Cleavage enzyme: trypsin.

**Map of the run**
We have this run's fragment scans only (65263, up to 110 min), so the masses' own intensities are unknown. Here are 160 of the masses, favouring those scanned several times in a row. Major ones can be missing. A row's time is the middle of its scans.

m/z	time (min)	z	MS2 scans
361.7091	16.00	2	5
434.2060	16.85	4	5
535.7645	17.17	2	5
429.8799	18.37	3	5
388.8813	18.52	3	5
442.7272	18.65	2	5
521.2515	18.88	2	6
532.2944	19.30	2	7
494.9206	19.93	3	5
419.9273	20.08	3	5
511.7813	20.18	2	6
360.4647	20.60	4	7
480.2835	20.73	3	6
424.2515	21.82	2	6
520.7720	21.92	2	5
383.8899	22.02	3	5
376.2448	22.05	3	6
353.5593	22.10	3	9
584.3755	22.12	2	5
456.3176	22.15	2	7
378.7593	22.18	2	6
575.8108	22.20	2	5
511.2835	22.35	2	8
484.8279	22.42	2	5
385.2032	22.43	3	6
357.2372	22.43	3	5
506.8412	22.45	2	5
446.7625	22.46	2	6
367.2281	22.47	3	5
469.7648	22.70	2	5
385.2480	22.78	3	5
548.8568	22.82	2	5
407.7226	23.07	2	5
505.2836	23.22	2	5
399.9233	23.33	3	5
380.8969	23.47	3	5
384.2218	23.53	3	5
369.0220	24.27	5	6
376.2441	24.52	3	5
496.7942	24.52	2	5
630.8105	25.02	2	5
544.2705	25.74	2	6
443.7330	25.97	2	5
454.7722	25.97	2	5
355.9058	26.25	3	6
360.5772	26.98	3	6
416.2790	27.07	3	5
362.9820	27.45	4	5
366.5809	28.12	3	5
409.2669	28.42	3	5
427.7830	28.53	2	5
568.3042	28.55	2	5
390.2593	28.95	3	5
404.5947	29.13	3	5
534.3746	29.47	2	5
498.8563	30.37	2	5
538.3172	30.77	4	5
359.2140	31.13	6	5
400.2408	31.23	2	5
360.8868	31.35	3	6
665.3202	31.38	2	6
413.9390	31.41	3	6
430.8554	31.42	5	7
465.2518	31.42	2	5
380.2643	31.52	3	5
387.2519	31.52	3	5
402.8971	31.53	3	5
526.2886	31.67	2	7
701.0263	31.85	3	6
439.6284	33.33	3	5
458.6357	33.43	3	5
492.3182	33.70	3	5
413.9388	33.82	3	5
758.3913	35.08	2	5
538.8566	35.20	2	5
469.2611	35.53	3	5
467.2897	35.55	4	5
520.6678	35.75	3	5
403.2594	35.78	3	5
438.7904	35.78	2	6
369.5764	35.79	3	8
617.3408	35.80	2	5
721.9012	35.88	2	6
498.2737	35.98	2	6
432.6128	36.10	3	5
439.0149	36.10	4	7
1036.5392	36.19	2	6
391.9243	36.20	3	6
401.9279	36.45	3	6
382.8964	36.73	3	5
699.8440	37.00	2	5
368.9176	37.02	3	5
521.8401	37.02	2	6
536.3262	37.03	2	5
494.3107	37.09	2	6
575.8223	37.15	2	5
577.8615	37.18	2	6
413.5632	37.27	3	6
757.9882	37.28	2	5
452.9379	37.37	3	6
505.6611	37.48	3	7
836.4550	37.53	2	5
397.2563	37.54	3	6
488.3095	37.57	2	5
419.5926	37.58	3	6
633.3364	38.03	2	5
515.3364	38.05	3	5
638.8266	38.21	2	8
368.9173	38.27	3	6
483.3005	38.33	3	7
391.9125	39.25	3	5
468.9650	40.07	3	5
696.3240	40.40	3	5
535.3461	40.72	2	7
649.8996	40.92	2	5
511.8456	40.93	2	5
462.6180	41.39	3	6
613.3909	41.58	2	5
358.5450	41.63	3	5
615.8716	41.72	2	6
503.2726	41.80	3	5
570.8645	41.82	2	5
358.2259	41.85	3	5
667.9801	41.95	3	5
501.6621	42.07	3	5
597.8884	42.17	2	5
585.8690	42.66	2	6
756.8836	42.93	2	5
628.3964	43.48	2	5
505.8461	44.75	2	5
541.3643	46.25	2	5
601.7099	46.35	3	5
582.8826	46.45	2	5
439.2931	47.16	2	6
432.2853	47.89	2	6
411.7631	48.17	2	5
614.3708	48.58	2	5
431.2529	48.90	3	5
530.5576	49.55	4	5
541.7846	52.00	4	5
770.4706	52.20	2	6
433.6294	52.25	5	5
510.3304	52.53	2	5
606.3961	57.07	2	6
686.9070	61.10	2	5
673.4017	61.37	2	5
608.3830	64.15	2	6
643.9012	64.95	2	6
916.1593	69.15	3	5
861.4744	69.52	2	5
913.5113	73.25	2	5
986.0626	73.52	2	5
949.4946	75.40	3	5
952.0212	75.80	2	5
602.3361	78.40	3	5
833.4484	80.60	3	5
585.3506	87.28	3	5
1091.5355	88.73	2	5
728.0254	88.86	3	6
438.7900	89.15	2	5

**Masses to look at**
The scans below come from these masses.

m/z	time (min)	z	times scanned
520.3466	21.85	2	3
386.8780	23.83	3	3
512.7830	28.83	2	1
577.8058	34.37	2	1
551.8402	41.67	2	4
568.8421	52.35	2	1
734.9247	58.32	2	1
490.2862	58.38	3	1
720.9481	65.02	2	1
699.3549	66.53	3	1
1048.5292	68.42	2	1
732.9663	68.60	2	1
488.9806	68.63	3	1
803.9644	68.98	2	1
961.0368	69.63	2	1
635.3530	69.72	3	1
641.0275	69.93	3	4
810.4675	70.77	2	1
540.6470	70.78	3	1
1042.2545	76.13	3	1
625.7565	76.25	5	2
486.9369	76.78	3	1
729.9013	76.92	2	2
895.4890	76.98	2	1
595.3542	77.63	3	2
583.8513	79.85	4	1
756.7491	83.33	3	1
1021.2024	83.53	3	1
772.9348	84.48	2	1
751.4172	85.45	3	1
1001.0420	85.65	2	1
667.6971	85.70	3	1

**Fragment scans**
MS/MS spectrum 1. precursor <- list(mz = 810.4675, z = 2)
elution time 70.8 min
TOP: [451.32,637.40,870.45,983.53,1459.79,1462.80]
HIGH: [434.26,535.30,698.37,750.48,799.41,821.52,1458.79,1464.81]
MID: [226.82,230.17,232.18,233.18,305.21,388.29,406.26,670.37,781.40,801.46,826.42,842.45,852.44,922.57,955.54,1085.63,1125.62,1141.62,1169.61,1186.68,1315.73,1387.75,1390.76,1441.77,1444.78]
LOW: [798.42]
Candidate sequences:
1) (tmtpro)-ETYTAIWK(tmtpro) (99%)
Fragment annotation: 305.21 = tag ion; 406.26 = a1; 434.26 = b1; 451.32 = y1; 535.30 = b2; 637.40 = y2; 670.37 = a3; 698.37 = b3; 750.48 = y3; 781.40 = b4-H2O; 799.41 = b4; 801.46 = precursor-H2O++; 821.52 = y4; 842.45 = a5; 852.44 = b5-H2O; 870.45 = b5; 922.57 = y5; 955.54 = a6; 983.53 = b6; 1085.63 = y6; 1141.62 = a7; 1169.61 = b7; 1186.68 = y7

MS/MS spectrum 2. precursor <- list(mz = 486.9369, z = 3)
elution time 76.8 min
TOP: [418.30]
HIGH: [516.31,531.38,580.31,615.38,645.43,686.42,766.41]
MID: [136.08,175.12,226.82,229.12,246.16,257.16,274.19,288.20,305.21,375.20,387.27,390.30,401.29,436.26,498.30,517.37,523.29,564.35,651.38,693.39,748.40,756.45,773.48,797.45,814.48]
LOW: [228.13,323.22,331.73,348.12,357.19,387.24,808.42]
Candidate sequences:
1) (tmtpro)-MSGIDSYLLR (99%)
Fragment annotation: 136.08 = imm Y; 175.12 = y1; 288.20 = y2; 305.21 = tag ion; 375.20 = y6-NH3++; 401.29 = y3; 436.26 = b1; 523.29 = b2; 564.35 = y4; 580.31 = b3; 651.38 = y5; 693.39 = b4; 748.40 = y6-H2O; 766.41 = y6; 808.42 = b5
Probable second peptide in the scan: (tmtpro)-LINQAVEIVR/3 at m/z 486.97, with 274.19 = y2; 387.27 = y3; 516.31 = y4; 531.38 = b2; 615.38 = y5; 645.43 = b3; 686.42 = y6; 773.48 = b4; 814.48 = y7

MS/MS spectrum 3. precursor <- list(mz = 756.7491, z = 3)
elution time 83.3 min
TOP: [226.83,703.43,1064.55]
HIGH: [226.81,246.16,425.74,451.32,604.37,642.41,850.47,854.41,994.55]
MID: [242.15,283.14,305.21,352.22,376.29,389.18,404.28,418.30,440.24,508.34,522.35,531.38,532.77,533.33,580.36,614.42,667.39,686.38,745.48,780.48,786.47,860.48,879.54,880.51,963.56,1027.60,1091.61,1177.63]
Candidate sequences:
1) (tmtpro)-LN(deam)AVM(ox)IQIPIGLEDQHR (99%)
Fragment annotation: 305.21 = tag ion; 389.18 = internal M(ox)IQ; 418.30 = b1; 440.24 = y3; 532.77 = y9++; 533.33 = b2; 604.37 = b3; 703.43 = b4; 786.47 = b5-CH4SO; 850.47 = b5; 854.41 = y7; 963.56 = b6; 1027.60 = b7-CH4SO; 1064.55 = y9; 1091.61 = b7; 1177.63 = y10

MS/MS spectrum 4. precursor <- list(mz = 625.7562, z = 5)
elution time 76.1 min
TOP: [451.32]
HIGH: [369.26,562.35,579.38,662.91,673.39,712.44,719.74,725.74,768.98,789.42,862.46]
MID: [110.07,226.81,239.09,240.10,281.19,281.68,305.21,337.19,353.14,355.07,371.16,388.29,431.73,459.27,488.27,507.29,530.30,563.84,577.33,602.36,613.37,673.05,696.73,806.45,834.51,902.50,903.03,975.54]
Candidate sequences:
1) (tmtpro)-K(tmtpro)PYEVVVLMHPDASLEEQK(tmtpro) (99%)
Fragment annotation: 110.07 = imm H; 281.68 = y2-NH3++; 305.21 = tag ion; 369.26 = b1++; 371.16 = internal PDAS; 451.32 = y1; 562.35 = y2-NH3; 563.84 = b4++; 579.38 = y2; 602.36 = b10+++; 613.37 = b5++; 662.91 = b6++; 673.05 = b12+++; 673.39 = b12+++ isotope; 696.73 = b13+++; 712.44 = b7++; 725.74 = b14+++; 768.98 = b8++; 806.45 = b16+++; 834.51 = b9++; 903.03 = b10++
Probable second peptide in the scan: (tmtpro)-GASGIDGLLSTAAGVQR/3 at m/z 626.35, with 459.27 = y4; 530.30 = y5; 577.33 = b4; 789.42 = y8; 862.46 = b7; 902.50 = y9; 975.54 = b8

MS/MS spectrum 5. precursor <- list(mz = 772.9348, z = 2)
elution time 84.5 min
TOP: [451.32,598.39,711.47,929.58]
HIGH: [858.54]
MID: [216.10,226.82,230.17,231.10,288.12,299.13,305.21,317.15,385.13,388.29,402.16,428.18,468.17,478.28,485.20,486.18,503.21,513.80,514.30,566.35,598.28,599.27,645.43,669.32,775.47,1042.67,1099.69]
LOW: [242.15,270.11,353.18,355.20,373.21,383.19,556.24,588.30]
Candidate sequences:
1) TNTEGIAFLFK(tmtpro) (99%)
Fragment annotation: 216.10 = b2; 231.10 = internal TE; 242.15 = internal GIA; 270.11 = internal TEG-H2O; 288.12 = internal TEG; 299.13 = b3-H2O; 305.21 = tag ion; 317.15 = b3; 402.16 = internal NTEG; 428.18 = b4-H2O; 451.32 = y1; 485.20 = b5-H2O; 486.18 = b5-NH3; 503.21 = b5; 598.28 = b6-H2O; 598.39 = y2; 599.27 = b6-NH3; 669.32 = b7-H2O; 711.47 = y3; 858.54 = y4; 929.58 = y5; 1042.67 = y6; 1099.69 = y7

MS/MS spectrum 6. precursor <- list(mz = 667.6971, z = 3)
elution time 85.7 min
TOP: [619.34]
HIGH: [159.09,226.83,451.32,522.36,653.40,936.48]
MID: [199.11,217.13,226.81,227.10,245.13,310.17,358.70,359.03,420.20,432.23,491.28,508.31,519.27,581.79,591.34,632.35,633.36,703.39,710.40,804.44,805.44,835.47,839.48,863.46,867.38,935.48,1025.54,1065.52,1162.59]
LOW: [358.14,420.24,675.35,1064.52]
Candidate sequences:
1) (tmtpro)-DAQPFIADWMAK(tmtpro) (99%)
Fragment annotation: 159.09 = imm W; 217.13 = internal PF-CO; 245.13 = internal PF; 420.24 = b1; 451.32 = y1; 491.28 = b2; 522.36 = y2; 591.34 = a3; 619.34 = b3; 653.40 = y3; 835.47 = a5; 839.48 = y4; 863.46 = b5; 1025.54 = y6

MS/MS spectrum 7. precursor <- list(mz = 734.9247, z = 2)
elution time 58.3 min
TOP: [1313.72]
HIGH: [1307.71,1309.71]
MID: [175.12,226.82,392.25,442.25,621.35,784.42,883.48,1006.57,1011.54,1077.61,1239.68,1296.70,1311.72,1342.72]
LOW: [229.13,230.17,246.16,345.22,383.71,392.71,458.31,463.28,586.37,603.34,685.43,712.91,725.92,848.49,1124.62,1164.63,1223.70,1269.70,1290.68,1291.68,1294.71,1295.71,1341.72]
Candidate sequences:
1) (tmtpro)-SAGTYVQIVAR (99%)
Fragment annotation: 175.12 = y1; 229.13 = y2-NH3; 246.16 = y2; 345.22 = y3; 392.25 = b1; 458.31 = y4; 463.28 = b2; 586.37 = y5; 603.34 = b4-H2O; 621.35 = b4; 685.43 = y6; 725.92 = precursor-H2O++; 784.42 = b5; 848.49 = y7; 883.48 = b6; 1006.57 = y9; 1011.54 = b7; 1077.61 = y10; 1124.62 = b8; 1223.70 = b9

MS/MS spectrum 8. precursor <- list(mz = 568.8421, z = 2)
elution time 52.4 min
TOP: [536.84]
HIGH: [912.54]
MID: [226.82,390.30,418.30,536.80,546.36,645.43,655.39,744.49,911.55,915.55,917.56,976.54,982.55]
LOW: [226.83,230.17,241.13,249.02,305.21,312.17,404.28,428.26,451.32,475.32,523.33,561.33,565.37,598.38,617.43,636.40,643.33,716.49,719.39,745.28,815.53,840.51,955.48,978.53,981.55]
Candidate sequences:
1) (tmtpro)-IGAVVAM(ox)R (90%)
Fragment annotation: 305.21 = tag ion; 390.30 = a1; 418.30 = b1; 428.26 = y4-CH4SO; 475.32 = b2; 536.84 = precursor-CH4SO++; 546.36 = b3; 617.43 = a4; 645.43 = b4; 655.39 = y7-CH4SO; 716.49 = a5; 719.39 = y7; 744.49 = b5; 815.53 = b6

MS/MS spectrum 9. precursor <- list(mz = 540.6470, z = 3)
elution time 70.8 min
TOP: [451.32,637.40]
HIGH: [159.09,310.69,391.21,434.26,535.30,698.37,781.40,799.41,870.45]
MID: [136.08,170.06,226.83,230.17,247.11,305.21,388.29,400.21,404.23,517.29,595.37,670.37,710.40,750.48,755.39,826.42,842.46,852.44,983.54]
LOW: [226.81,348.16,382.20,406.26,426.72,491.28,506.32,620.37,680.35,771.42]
Same neutral mass as scan 1, in a different charge state and at about the same time. Shared peaks include scan 1's b2, b3, b4, b5, b6, y1, y2 and y3.
Candidate sequences:
1) (tmtpro)-ETYTAIWK(tmtpro) (99%)
Fragment annotation: 136.08 = imm Y; 159.09 = imm W; 305.21 = tag ion; 310.69 = y2-NH3++; 406.26 = a1; 434.26 = b1; 451.32 = y1; 517.29 = b2-H2O; 535.30 = b2; 620.37 = y2-NH3; 637.40 = y2; 670.37 = a3; 680.35 = b3-H2O; 698.37 = b3; 750.48 = y3; 771.42 = a4; 781.40 = b4-H2O; 799.41 = b4; 842.46 = a5; 852.44 = b5-H2O; 870.45 = b5; 983.54 = b6

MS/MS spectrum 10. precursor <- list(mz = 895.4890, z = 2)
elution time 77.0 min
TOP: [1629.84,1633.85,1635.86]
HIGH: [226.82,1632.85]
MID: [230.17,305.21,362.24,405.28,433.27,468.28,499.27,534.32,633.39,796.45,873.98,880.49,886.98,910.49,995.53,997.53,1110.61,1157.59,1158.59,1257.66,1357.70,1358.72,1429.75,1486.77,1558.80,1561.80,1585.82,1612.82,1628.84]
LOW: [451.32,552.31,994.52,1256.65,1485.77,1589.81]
Candidate sequences:
1) (tmtpro)-GATVYNSLQTYLR (99%)
Fragment annotation: 305.21 = tag ion; 362.24 = b1; 405.28 = a2; 433.27 = b2; 534.32 = b3; 552.31 = y4; 633.39 = b4; 796.45 = b5; 880.49 = y7; 886.98 = precursor-NH3++; 910.49 = b6; 994.52 = y8; 995.53 = y8 isotope; 997.53 = b7; 1110.61 = b8; 1157.59 = y9; 1158.59 = y9 isotope; 1256.65 = y10; 1257.66 = y10 isotope; 1357.70 = y11; 1485.77 = b11-NH3

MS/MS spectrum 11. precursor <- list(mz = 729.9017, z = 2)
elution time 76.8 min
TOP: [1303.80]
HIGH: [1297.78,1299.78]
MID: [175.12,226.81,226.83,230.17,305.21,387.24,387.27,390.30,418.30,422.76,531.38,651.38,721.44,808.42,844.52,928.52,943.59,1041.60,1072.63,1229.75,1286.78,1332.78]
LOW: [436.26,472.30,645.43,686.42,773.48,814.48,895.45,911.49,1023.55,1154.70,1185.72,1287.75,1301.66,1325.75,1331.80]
The same neutral mass as scan 2, in a different charge state and at about the same time. Recurring here: scan 2's b1, b5, y1 and y5.
Candidate sequences:
1) (tmtpro)-MSGIDSYLLR (90%)
Fragment annotation: 175.12 = y1; 305.21 = tag ion; 436.26 = b1; 651.38 = y5; 808.42 = b5; 895.45 = b6; 1023.55 = y9
Probable second peptide in the scan: (tmtpro)-LINQAVEIVR/2 at m/z 729.95, with 387.27 = y3; 531.38 = b2; 645.43 = b3; 686.42 = y6; 773.48 = b4; 814.48 = y7; 844.52 = b5; 928.52 = y8; 943.59 = b6; 1041.60 = y9; 1072.63 = b7; 1185.72 = b8

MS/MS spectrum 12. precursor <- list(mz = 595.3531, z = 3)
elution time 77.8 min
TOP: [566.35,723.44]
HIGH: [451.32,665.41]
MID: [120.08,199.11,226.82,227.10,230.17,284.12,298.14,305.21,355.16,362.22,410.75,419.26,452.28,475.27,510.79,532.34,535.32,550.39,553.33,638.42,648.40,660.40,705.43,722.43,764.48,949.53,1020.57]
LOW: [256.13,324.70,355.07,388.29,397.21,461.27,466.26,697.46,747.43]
Candidate sequences:
1) (tmtpro)-FTLGPEAVVDK(tmtpro) (99%)
Fragment annotation: 120.08 = imm F; 199.11 = internal PE-CO; 227.10 = internal PE; 284.12 = internal GPE; 298.14 = internal PEA; 305.21 = tag ion; 355.16 = internal GPEA; 397.21 = internal LGPE; 451.32 = y1; 452.28 = b1; 535.32 = b2-H2O; 553.33 = b2; 566.35 = y2; 638.42 = a3; 648.40 = b3-H2O; 665.41 = y3; 705.43 = b4-H2O; 723.44 = b4; 764.48 = y4; 949.53 = b6; 1020.57 = b7

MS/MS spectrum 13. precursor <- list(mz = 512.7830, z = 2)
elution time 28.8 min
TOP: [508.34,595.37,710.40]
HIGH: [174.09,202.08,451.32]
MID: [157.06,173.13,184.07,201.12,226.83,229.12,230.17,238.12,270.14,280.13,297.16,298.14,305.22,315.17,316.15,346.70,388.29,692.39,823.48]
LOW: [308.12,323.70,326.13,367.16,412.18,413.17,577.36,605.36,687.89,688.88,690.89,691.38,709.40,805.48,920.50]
Candidate sequences:
1) NSLDSGK(tmtpro) (99%)
Fragment annotation: 173.13 = internal SL-CO; 174.09 = a2; 184.07 = b2-H2O; 201.12 = internal SL; 202.08 = b2; 229.12 = internal LD; 297.16 = b3-H2O; 298.14 = b3-NH3; 305.22 = tag ion; 315.17 = b3; 316.15 = internal SLD; 346.70 = y4-H2O++; 412.18 = b4-H2O; 413.17 = b4-NH3; 451.32 = y1; 508.34 = y2; 577.36 = y3-H2O; 595.37 = y3; 692.39 = y4-H2O; 710.40 = y4; 805.48 = y5-H2O; 823.48 = y5

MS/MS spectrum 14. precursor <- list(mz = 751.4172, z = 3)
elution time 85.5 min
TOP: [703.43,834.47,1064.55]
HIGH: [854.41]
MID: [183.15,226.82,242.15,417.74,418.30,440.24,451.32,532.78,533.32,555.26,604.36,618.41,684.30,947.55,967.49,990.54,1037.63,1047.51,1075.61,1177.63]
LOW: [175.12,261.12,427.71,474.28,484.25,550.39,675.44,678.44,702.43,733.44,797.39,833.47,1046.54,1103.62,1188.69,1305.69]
Against scan 3, the neutral mass is about 16.00 Da lighter. Shared peaks include that scan's b2, b3, b4, y3, y7, y9, y9++ and y10. Moved by the same mass: scan 3's b5 to 834.47, b6 to 947.55, b7 to 1075.61.
Candidate sequences:
1) (tmtpro)-LN(deam)AVMIQIPIGLEDQHR (99%)
Fragment annotation: 175.12 = y1; 242.15 = internal IQ; 418.30 = b1; 427.71 = y7++; 440.24 = y3; 484.25 = y8++; 532.78 = y9++; 533.32 = b2; 555.26 = y4; 604.36 = b3; 675.44 = a4; 684.30 = y5; 703.43 = b4; 797.39 = y6; 834.47 = b5; 854.41 = y7; 947.55 = b6; 967.49 = y8; 1046.54 = y9-H2O; 1064.55 = y9; 1075.61 = b7; 1177.63 = y10; 1188.69 = b8; 1305.69 = y11

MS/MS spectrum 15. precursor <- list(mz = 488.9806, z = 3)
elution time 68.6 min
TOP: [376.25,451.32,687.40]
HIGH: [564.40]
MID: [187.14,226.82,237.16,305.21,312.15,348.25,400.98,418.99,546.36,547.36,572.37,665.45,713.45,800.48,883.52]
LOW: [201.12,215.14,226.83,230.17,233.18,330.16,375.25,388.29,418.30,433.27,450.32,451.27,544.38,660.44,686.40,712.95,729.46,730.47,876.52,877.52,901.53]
Candidate sequences:
1) (tmtpro)-APVDITIK(tmtpro) (99%)
Fragment annotation: 187.14 = internal IT-CO; 215.14 = internal IT; 305.21 = tag ion; 312.15 = internal PVD; 330.16 = internal DIT; 348.25 = a1; 376.25 = b1; 451.32 = y1; 544.38 = a3; 564.40 = y2; 572.37 = b3; 665.45 = y3; 687.40 = b4; 800.48 = b5; 883.52 = b6-H2O; 901.53 = b6

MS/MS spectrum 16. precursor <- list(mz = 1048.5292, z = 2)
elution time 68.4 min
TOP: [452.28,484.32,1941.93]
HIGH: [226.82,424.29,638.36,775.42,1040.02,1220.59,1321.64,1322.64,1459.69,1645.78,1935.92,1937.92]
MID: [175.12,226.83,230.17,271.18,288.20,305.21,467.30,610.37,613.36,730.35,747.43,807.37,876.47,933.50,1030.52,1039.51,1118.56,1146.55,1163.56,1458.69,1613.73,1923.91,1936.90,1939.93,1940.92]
Candidate sequences:
1) (tmtpro)-FWHTGNGYTN(deam)EPVLR (65%)
2) (tmtpro)-FWHTGN(deam)GYTNEPVLR (10%)
3) another sequence or form (25%)
Fragment annotation (first sequence): 175.12 = y1; 271.18 = y2-NH3; 288.20 = y2; 305.21 = tag ion; 424.29 = a1; 452.28 = b1; 467.30 = y4-NH3; 484.32 = y4; 610.37 = a2; 613.36 = y5; 638.36 = b2; 747.43 = a3; 775.42 = b3; 876.47 = b4; 933.50 = b5; 1030.52 = b6-NH3; 1039.51 = precursor-H2O++; 1040.02 = precursor-NH3++; 1146.55 = y10-NH3; 1163.56 = y10; 1220.59 = y11; 1321.64 = y12; 1322.64 = y12 isotope; 1458.69 = y13

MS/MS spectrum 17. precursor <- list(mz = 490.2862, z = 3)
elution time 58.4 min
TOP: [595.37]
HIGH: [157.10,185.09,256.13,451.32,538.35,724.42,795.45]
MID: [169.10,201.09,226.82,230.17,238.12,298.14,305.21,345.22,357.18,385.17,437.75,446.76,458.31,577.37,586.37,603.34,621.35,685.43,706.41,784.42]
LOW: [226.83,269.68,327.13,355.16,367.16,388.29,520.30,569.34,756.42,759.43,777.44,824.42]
Same neutral mass as scan 7, at another charge and at about the same time. The peaks in common include scan 7's b4, b5, y3, y4, y5 and y6.
Candidate sequences:
1) (tmtpro)-SAGTYVQIVAR (90%)
Fragment annotation: 305.21 = tag ion; 345.22 = y3; 458.31 = y4; 520.30 = b3; 569.34 = y5-NH3; 586.37 = y5; 603.34 = b4-H2O; 621.35 = b4; 685.43 = y6; 756.42 = a5; 784.42 = b5

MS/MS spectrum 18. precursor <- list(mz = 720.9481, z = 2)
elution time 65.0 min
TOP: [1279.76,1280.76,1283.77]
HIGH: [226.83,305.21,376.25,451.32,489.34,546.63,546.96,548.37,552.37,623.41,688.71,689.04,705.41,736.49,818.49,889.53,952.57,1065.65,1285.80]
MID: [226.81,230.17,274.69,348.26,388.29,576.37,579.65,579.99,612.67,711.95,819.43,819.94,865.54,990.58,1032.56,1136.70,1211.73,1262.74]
Candidate sequences:
1) (tmtpro)-ALSQ(deam)LATK(tmtpro) (99%)
Fragment annotation: 305.21 = tag ion; 348.26 = a1; 376.25 = b1; 451.32 = y1; 489.34 = b2; 548.37 = a3; 552.37 = y2; 576.37 = b3; 623.41 = y3; 705.41 = b4; 711.95 = precursor-H2O++; 736.49 = y4; 818.49 = b5; 865.54 = y5; 889.53 = b6; 952.57 = y6; 990.58 = b7; 1065.65 = y7

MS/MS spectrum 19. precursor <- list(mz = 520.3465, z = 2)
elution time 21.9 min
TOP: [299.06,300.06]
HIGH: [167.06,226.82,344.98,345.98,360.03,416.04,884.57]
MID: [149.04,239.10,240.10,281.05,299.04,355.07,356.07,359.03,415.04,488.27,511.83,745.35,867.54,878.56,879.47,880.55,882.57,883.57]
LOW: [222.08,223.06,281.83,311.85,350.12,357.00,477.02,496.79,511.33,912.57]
Candidate sequences: no confident match

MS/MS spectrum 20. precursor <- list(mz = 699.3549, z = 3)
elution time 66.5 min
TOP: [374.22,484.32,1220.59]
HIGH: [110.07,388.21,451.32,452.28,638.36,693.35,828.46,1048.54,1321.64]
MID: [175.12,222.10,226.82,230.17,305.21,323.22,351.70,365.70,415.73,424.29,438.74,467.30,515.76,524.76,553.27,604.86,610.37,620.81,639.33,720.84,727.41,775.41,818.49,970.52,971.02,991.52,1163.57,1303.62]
Candidate sequences:
1) (tmtpro)-FWHTGN(deam)GYTNEPVLR (99%)
Fragment annotation: 110.07 = imm H; 175.12 = y1; 305.21 = tag ion; 388.21 = b3++; 424.29 = a1; 438.74 = b4++; 452.28 = b1; 467.30 = y4-NH3; 484.32 = y4; 515.76 = b6-H2O++; 524.76 = b6++; 553.27 = b7++; 610.37 = a2; 638.36 = b2; 693.35 = precursor-H2O+++; 720.84 = y13-H2O++; 727.41 = y6; 775.41 = b3; 828.46 = y7; 991.52 = y8; 1048.54 = y9; 1163.57 = y10; 1220.59 = y11; 1303.62 = y12-H2O; 1321.64 = y12

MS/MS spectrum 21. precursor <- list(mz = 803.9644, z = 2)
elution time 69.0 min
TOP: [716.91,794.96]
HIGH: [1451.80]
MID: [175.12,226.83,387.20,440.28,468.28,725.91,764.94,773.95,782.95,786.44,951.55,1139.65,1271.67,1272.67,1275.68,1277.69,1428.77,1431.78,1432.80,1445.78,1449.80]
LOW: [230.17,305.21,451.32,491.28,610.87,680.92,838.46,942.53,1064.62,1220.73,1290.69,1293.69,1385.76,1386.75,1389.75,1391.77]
Candidate sequences:
1) (tmtpro)-GESFLLLRPDR (98%)
Fragment annotation: 175.12 = y1; 305.21 = tag ion; 387.20 = y3; 491.28 = b2; 610.87 = b8++; 716.91 = b10++; 794.96 = precursor-H2O++; 838.46 = b5; 951.55 = b6; 1064.62 = b7; 1220.73 = b8; 1432.80 = b10

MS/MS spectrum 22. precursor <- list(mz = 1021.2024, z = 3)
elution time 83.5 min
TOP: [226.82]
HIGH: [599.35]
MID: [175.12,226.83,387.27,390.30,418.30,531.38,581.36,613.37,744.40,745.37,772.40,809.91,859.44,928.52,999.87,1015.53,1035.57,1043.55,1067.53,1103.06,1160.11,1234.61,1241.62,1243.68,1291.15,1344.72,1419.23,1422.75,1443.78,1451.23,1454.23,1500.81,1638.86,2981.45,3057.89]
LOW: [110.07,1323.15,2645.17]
Candidate sequences:
1) (tmtpro)-LYPANATTNSSHGVTSIDAIMPVLER (99%)
Fragment annotation: 110.07 = imm H; 175.12 = y1; 390.30 = a1; 418.30 = b1; 581.36 = b2; 613.37 = y5; 744.40 = y6; 772.40 = b12-H2O++; 809.91 = b13++; 859.44 = b14++; 928.52 = y8; 1015.53 = precursor-NH3+++; 1035.57 = b7; 1043.55 = y9; 1067.53 = b18++; 1103.06 = b19++; 1243.68 = y11; 1344.72 = y12; 1443.78 = y13; 1500.81 = y14

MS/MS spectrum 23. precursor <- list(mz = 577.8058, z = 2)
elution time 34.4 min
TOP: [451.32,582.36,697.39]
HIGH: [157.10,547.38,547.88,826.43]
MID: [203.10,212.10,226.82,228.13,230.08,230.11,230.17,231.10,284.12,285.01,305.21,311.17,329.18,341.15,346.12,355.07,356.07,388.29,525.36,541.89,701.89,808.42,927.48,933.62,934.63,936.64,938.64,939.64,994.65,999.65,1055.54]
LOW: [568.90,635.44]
Candidate sequences:
1) VGATEDMK(tmtpro) (99%)
Fragment annotation: 157.10 = b2; 203.10 = internal TE-CO; 212.10 = internal GAT-H2O; 228.13 = b3; 230.11 = internal GAT; 231.10 = internal TE; 305.21 = tag ion; 311.17 = b4-H2O; 329.18 = b4; 346.12 = internal TED; 451.32 = y1; 582.36 = y2; 697.39 = y3; 808.42 = y4-H2O; 826.43 = y4; 927.48 = y5; 1055.54 = y7

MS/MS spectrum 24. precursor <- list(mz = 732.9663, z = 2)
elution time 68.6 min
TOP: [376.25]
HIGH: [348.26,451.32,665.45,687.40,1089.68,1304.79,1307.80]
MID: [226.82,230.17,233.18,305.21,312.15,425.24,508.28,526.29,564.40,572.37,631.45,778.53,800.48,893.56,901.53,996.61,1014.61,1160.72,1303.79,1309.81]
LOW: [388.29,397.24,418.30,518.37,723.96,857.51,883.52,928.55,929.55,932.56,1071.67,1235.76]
Same neutral mass as scan 15, at another charge and at about the same time. Shared peaks include scan 15's b1, b3, b4, b5, b6, y1, y2 and y3.
Candidate sequences:
1) (tmtpro)-APVDITIK(tmtpro) (99%)
Fragment annotation: 305.21 = tag ion; 312.15 = internal PVD; 348.26 = a1; 376.25 = b1; 425.24 = internal PVDI; 451.32 = y1; 526.29 = internal PVDIT; 564.40 = y2; 572.37 = b3; 665.45 = y3; 687.40 = b4; 723.96 = precursor-H2O++; 778.53 = y4; 800.48 = b5; 883.52 = b6-H2O; 893.56 = y5; 901.53 = b6; 996.61 = b7-H2O; 1014.61 = b7; 1071.67 = y7-H2O; 1089.68 = y7

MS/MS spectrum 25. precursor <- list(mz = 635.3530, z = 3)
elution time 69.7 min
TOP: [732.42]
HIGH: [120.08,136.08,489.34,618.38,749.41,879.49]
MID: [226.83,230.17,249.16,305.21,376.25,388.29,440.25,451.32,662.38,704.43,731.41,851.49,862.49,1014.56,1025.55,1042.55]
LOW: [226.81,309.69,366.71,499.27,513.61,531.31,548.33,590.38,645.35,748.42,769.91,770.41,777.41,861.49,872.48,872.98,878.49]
Candidate sequences:
1) (tmtpro)-AIENFYISNN(-nh3)K(tmtpro) (75%)
2) another sequence or form (25%)
Fragment annotation: 120.08 = imm F; 136.08 = imm Y; 305.21 = tag ion; 376.25 = b1; 451.32 = y1; 489.34 = b2; 531.31 = y2-NH3; 548.33 = y2; 590.38 = a3; 618.38 = b3; 645.35 = y3-NH3; 662.38 = y3; 704.43 = a4; 732.42 = b4; 749.41 = y4; 851.49 = a5; 862.49 = y5; 879.49 = b5; 1014.56 = a6; 1025.55 = y6; 1042.55 = b6

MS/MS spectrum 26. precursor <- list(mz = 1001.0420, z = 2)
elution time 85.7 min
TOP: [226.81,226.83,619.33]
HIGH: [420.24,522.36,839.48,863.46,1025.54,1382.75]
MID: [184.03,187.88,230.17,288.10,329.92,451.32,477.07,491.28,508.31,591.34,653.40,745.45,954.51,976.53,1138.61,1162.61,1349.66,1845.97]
Same neutral mass as scan 6, at another charge and at about the same time. Shared peaks include scan 6's b2, b3, b5, y1, y2, y3, y4 and y6.
Candidate sequences:
1) (tmtpro)-DAQPFIADWMAK(tmtpro) (99%)
Fragment annotation: 420.24 = b1; 451.32 = y1; 491.28 = b2; 522.36 = y2; 591.34 = a3; 619.33 = b3; 653.40 = y3; 839.48 = y4; 863.46 = b5; 954.51 = y5; 976.53 = b6; 1025.54 = y6; 1162.61 = b8; 1382.75 = y9

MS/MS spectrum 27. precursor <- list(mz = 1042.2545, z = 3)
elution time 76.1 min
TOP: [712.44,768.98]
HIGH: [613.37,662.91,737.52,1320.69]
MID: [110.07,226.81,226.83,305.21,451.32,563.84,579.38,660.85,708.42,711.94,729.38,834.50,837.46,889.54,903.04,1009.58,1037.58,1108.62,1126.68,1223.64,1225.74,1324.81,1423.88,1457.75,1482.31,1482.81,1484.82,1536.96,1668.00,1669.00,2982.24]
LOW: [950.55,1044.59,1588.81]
The same neutral mass as scan 4, in a different charge state and at about the same time. Recurring here: that scan's b5++, b6++, b7++, b8++, b9++, b10++, y1 and y2.
Candidate sequences:
1) (tmtpro)-K(tmtpro)PYEVVVLMHPDASLEEQK(tmtpro) (99%)
Fragment annotation: 110.07 = imm H; 305.21 = tag ion; 451.32 = y1; 563.84 = b4++; 579.38 = y2; 613.37 = b5++; 660.85 = y9++; 662.91 = b6++; 708.42 = y3; 712.44 = b7++; 729.38 = y10++; 737.52 = b1; 768.98 = b8++; 834.50 = b9++; 837.46 = y4; 903.04 = b10++; 950.55 = y5; 1037.58 = y6; 1044.59 = b13++; 1108.62 = y7; 1126.68 = b4; 1223.64 = y8; 1225.74 = b5; 1320.69 = y9; 1324.81 = b6; 1423.88 = b7; 1457.75 = y10; 1536.96 = b8; 1588.81 = y11; 1668.00 = b9; 1669.00 = b9 isotope

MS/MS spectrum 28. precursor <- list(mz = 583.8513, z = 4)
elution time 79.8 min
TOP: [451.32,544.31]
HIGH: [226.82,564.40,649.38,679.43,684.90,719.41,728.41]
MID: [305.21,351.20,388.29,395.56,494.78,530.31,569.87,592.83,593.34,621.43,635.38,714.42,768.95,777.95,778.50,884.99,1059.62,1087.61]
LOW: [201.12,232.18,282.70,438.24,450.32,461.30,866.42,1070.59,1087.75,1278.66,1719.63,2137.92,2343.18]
Candidate sequences:
1) (tmtpro)-NNRGELVPIASVVDIK(tmtpro) (99%)
Fragment annotation: 282.70 = y2++; 305.21 = tag ion; 438.24 = b5++; 451.32 = y1; 494.78 = b6++; 544.31 = b7++; 564.40 = y2; 592.83 = b8++; 593.34 = b8++ isotope; 649.38 = b9++; 679.43 = y3; 684.90 = b10++; 719.41 = b11-H2O++; 728.41 = b11++; 768.95 = b12-H2O++; 777.95 = b12++; 778.50 = y4; 884.99 = b14++; 1059.62 = a7; 1070.59 = b7-NH3; 1087.61 = b7

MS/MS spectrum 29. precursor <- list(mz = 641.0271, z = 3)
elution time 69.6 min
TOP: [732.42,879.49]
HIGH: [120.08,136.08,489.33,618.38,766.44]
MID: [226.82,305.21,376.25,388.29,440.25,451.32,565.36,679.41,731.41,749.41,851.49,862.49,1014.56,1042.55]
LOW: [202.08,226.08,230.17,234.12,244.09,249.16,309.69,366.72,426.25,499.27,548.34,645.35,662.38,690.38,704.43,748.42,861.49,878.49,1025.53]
Candidate sequences:
1) (tmtpro)-AIENFYISNNK(tmtpro) (99%)
Fragment annotation: 120.08 = imm F; 136.08 = imm Y; 202.08 = internal SN; 226.08 = internal EN-H2O; 244.09 = internal EN; 305.21 = tag ion; 376.25 = b1; 451.32 = y1; 489.33 = b2; 548.34 = y2-NH3; 565.36 = y2; 618.38 = b3; 662.38 = y3-NH3; 679.41 = y3; 704.43 = a4; 732.42 = b4; 748.42 = y4-H2O; 749.41 = y4-NH3; 766.44 = y4; 851.49 = a5; 862.49 = y5-NH3; 879.49 = b5; 1014.56 = a6; 1025.53 = b6-NH3; 1042.55 = b6

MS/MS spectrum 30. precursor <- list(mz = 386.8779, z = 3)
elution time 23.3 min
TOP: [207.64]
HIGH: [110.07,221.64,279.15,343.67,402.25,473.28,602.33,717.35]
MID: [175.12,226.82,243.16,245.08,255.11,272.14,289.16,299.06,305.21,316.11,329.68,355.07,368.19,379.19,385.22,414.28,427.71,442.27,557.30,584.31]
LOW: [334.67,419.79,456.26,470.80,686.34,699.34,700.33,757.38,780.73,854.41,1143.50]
Candidate sequences:
1) (tmtpro)-HDEALNR (99%)
Fragment annotation: 110.07 = imm H; 175.12 = y1; 221.64 = b1++; 245.08 = internal DE; 272.14 = y2-NH3; 279.15 = b2++; 289.16 = y2; 305.21 = tag ion; 316.11 = internal DEA; 334.67 = b3-H2O++; 343.67 = b3++; 379.19 = b4++; 385.22 = y3-NH3; 402.25 = y3; 414.28 = a1; 442.27 = b1; 456.26 = y4-NH3; 473.28 = y4; 557.30 = b2; 584.31 = y5-H2O; 602.33 = y5; 686.34 = b3; 699.34 = y6-H2O; 700.33 = y6-NH3; 717.35 = y6; 757.38 = b4

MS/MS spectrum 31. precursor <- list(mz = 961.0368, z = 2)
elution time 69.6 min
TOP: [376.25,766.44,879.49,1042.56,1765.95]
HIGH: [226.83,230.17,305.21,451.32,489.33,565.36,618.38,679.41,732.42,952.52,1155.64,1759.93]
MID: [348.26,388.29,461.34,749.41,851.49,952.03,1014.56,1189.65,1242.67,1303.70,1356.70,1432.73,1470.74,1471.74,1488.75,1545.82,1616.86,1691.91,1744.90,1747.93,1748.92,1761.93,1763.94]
Same neutral mass as scan 29, at another charge and at about the same time. Recurring here: that scan's b3, b4, b5, b6, y1, y2, y3 and y4.
Candidate sequences:
1) (tmtpro)-AIENFYISNNK(tmtpro) (99%)
Fragment annotation: 305.21 = tag ion; 348.26 = a1; 376.25 = b1; 451.32 = y1; 461.34 = a2; 489.33 = b2; 565.36 = y2; 618.38 = b3; 679.41 = y3; 732.42 = b4; 749.41 = y4-NH3; 766.44 = y4; 851.49 = a5; 879.49 = b5; 952.03 = precursor-H2O++; 952.52 = precursor-NH3++; 1014.56 = a6; 1042.56 = b6; 1155.64 = b7; 1189.65 = y7; 1242.67 = b8; 1303.70 = y8; 1356.70 = b9; 1432.73 = y9; 1470.74 = b10; 1471.74 = b10 isotope; 1545.82 = y10

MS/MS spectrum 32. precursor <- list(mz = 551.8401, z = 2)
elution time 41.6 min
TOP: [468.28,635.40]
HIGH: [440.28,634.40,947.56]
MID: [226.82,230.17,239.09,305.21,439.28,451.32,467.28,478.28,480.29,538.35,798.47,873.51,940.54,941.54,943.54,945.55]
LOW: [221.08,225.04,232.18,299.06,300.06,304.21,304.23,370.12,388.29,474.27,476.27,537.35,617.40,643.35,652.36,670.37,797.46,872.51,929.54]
Candidate sequences: not identified

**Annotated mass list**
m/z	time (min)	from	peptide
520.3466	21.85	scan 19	unlabelled
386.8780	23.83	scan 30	(tmtpro)-HDEALNR
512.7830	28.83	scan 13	NSLDSGK(tmtpro)
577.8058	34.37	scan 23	VGATEDMK(tmtpro)
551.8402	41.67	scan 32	unlabelled
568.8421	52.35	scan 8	(tmtpro)-IGAVVAM(ox)R
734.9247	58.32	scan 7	(tmtpro)-SAGTYVQIVAR
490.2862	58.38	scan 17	(tmtpro)-SAGTYVQIVAR
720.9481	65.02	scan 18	(tmtpro)-ALSQ(deam)LATK(tmtpro)
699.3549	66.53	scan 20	(tmtpro)-FWHTGN(deam)GYTNEPVLR
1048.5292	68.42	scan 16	(tmtpro)-FWHTGNGYTN(deam)EPVLR (uncertain)
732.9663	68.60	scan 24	(tmtpro)-APVDITIK(tmtpro)
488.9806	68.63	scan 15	(tmtpro)-APVDITIK(tmtpro)
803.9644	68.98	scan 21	(tmtpro)-GESFLLLRPDR
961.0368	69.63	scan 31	(tmtpro)-AIENFYISNNK(tmtpro)
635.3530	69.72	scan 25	(tmtpro)-AIENFYISNN(-nh3)K(tmtpro) (uncertain)
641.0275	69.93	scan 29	(tmtpro)-AIENFYISNNK(tmtpro)
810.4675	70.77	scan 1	(tmtpro)-ETYTAIWK(tmtpro)
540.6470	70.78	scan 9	(tmtpro)-ETYTAIWK(tmtpro)
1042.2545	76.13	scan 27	(tmtpro)-K(tmtpro)PYEVVVLMHPDASLEEQK(tmtpro)
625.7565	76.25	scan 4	(tmtpro)-K(tmtpro)PYEVVVLMHPDASLEEQK(tmtpro)
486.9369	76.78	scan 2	(tmtpro)-MSGIDSYLLR
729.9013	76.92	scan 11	(tmtpro)-MSGIDSYLLR
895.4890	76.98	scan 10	(tmtpro)-GATVYNSLQTYLR
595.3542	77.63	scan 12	(tmtpro)-FTLGPEAVVDK(tmtpro)
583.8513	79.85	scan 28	(tmtpro)-NNRGELVPIASVVDIK(tmtpro)
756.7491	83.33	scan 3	(tmtpro)-LN(deam)AVM(ox)IQIPIGLEDQHR
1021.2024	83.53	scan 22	(tmtpro)-LYPANATTNSSHGVTSIDAIMPVLER
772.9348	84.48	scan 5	TNTEGIAFLFK(tmtpro)
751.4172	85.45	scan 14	(tmtpro)-LN(deam)AVMIQIPIGLEDQHR
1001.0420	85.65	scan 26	(tmtpro)-DAQPFIADWMAK(tmtpro)
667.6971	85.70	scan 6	(tmtpro)-DAQPFIADWMAK(tmtpro)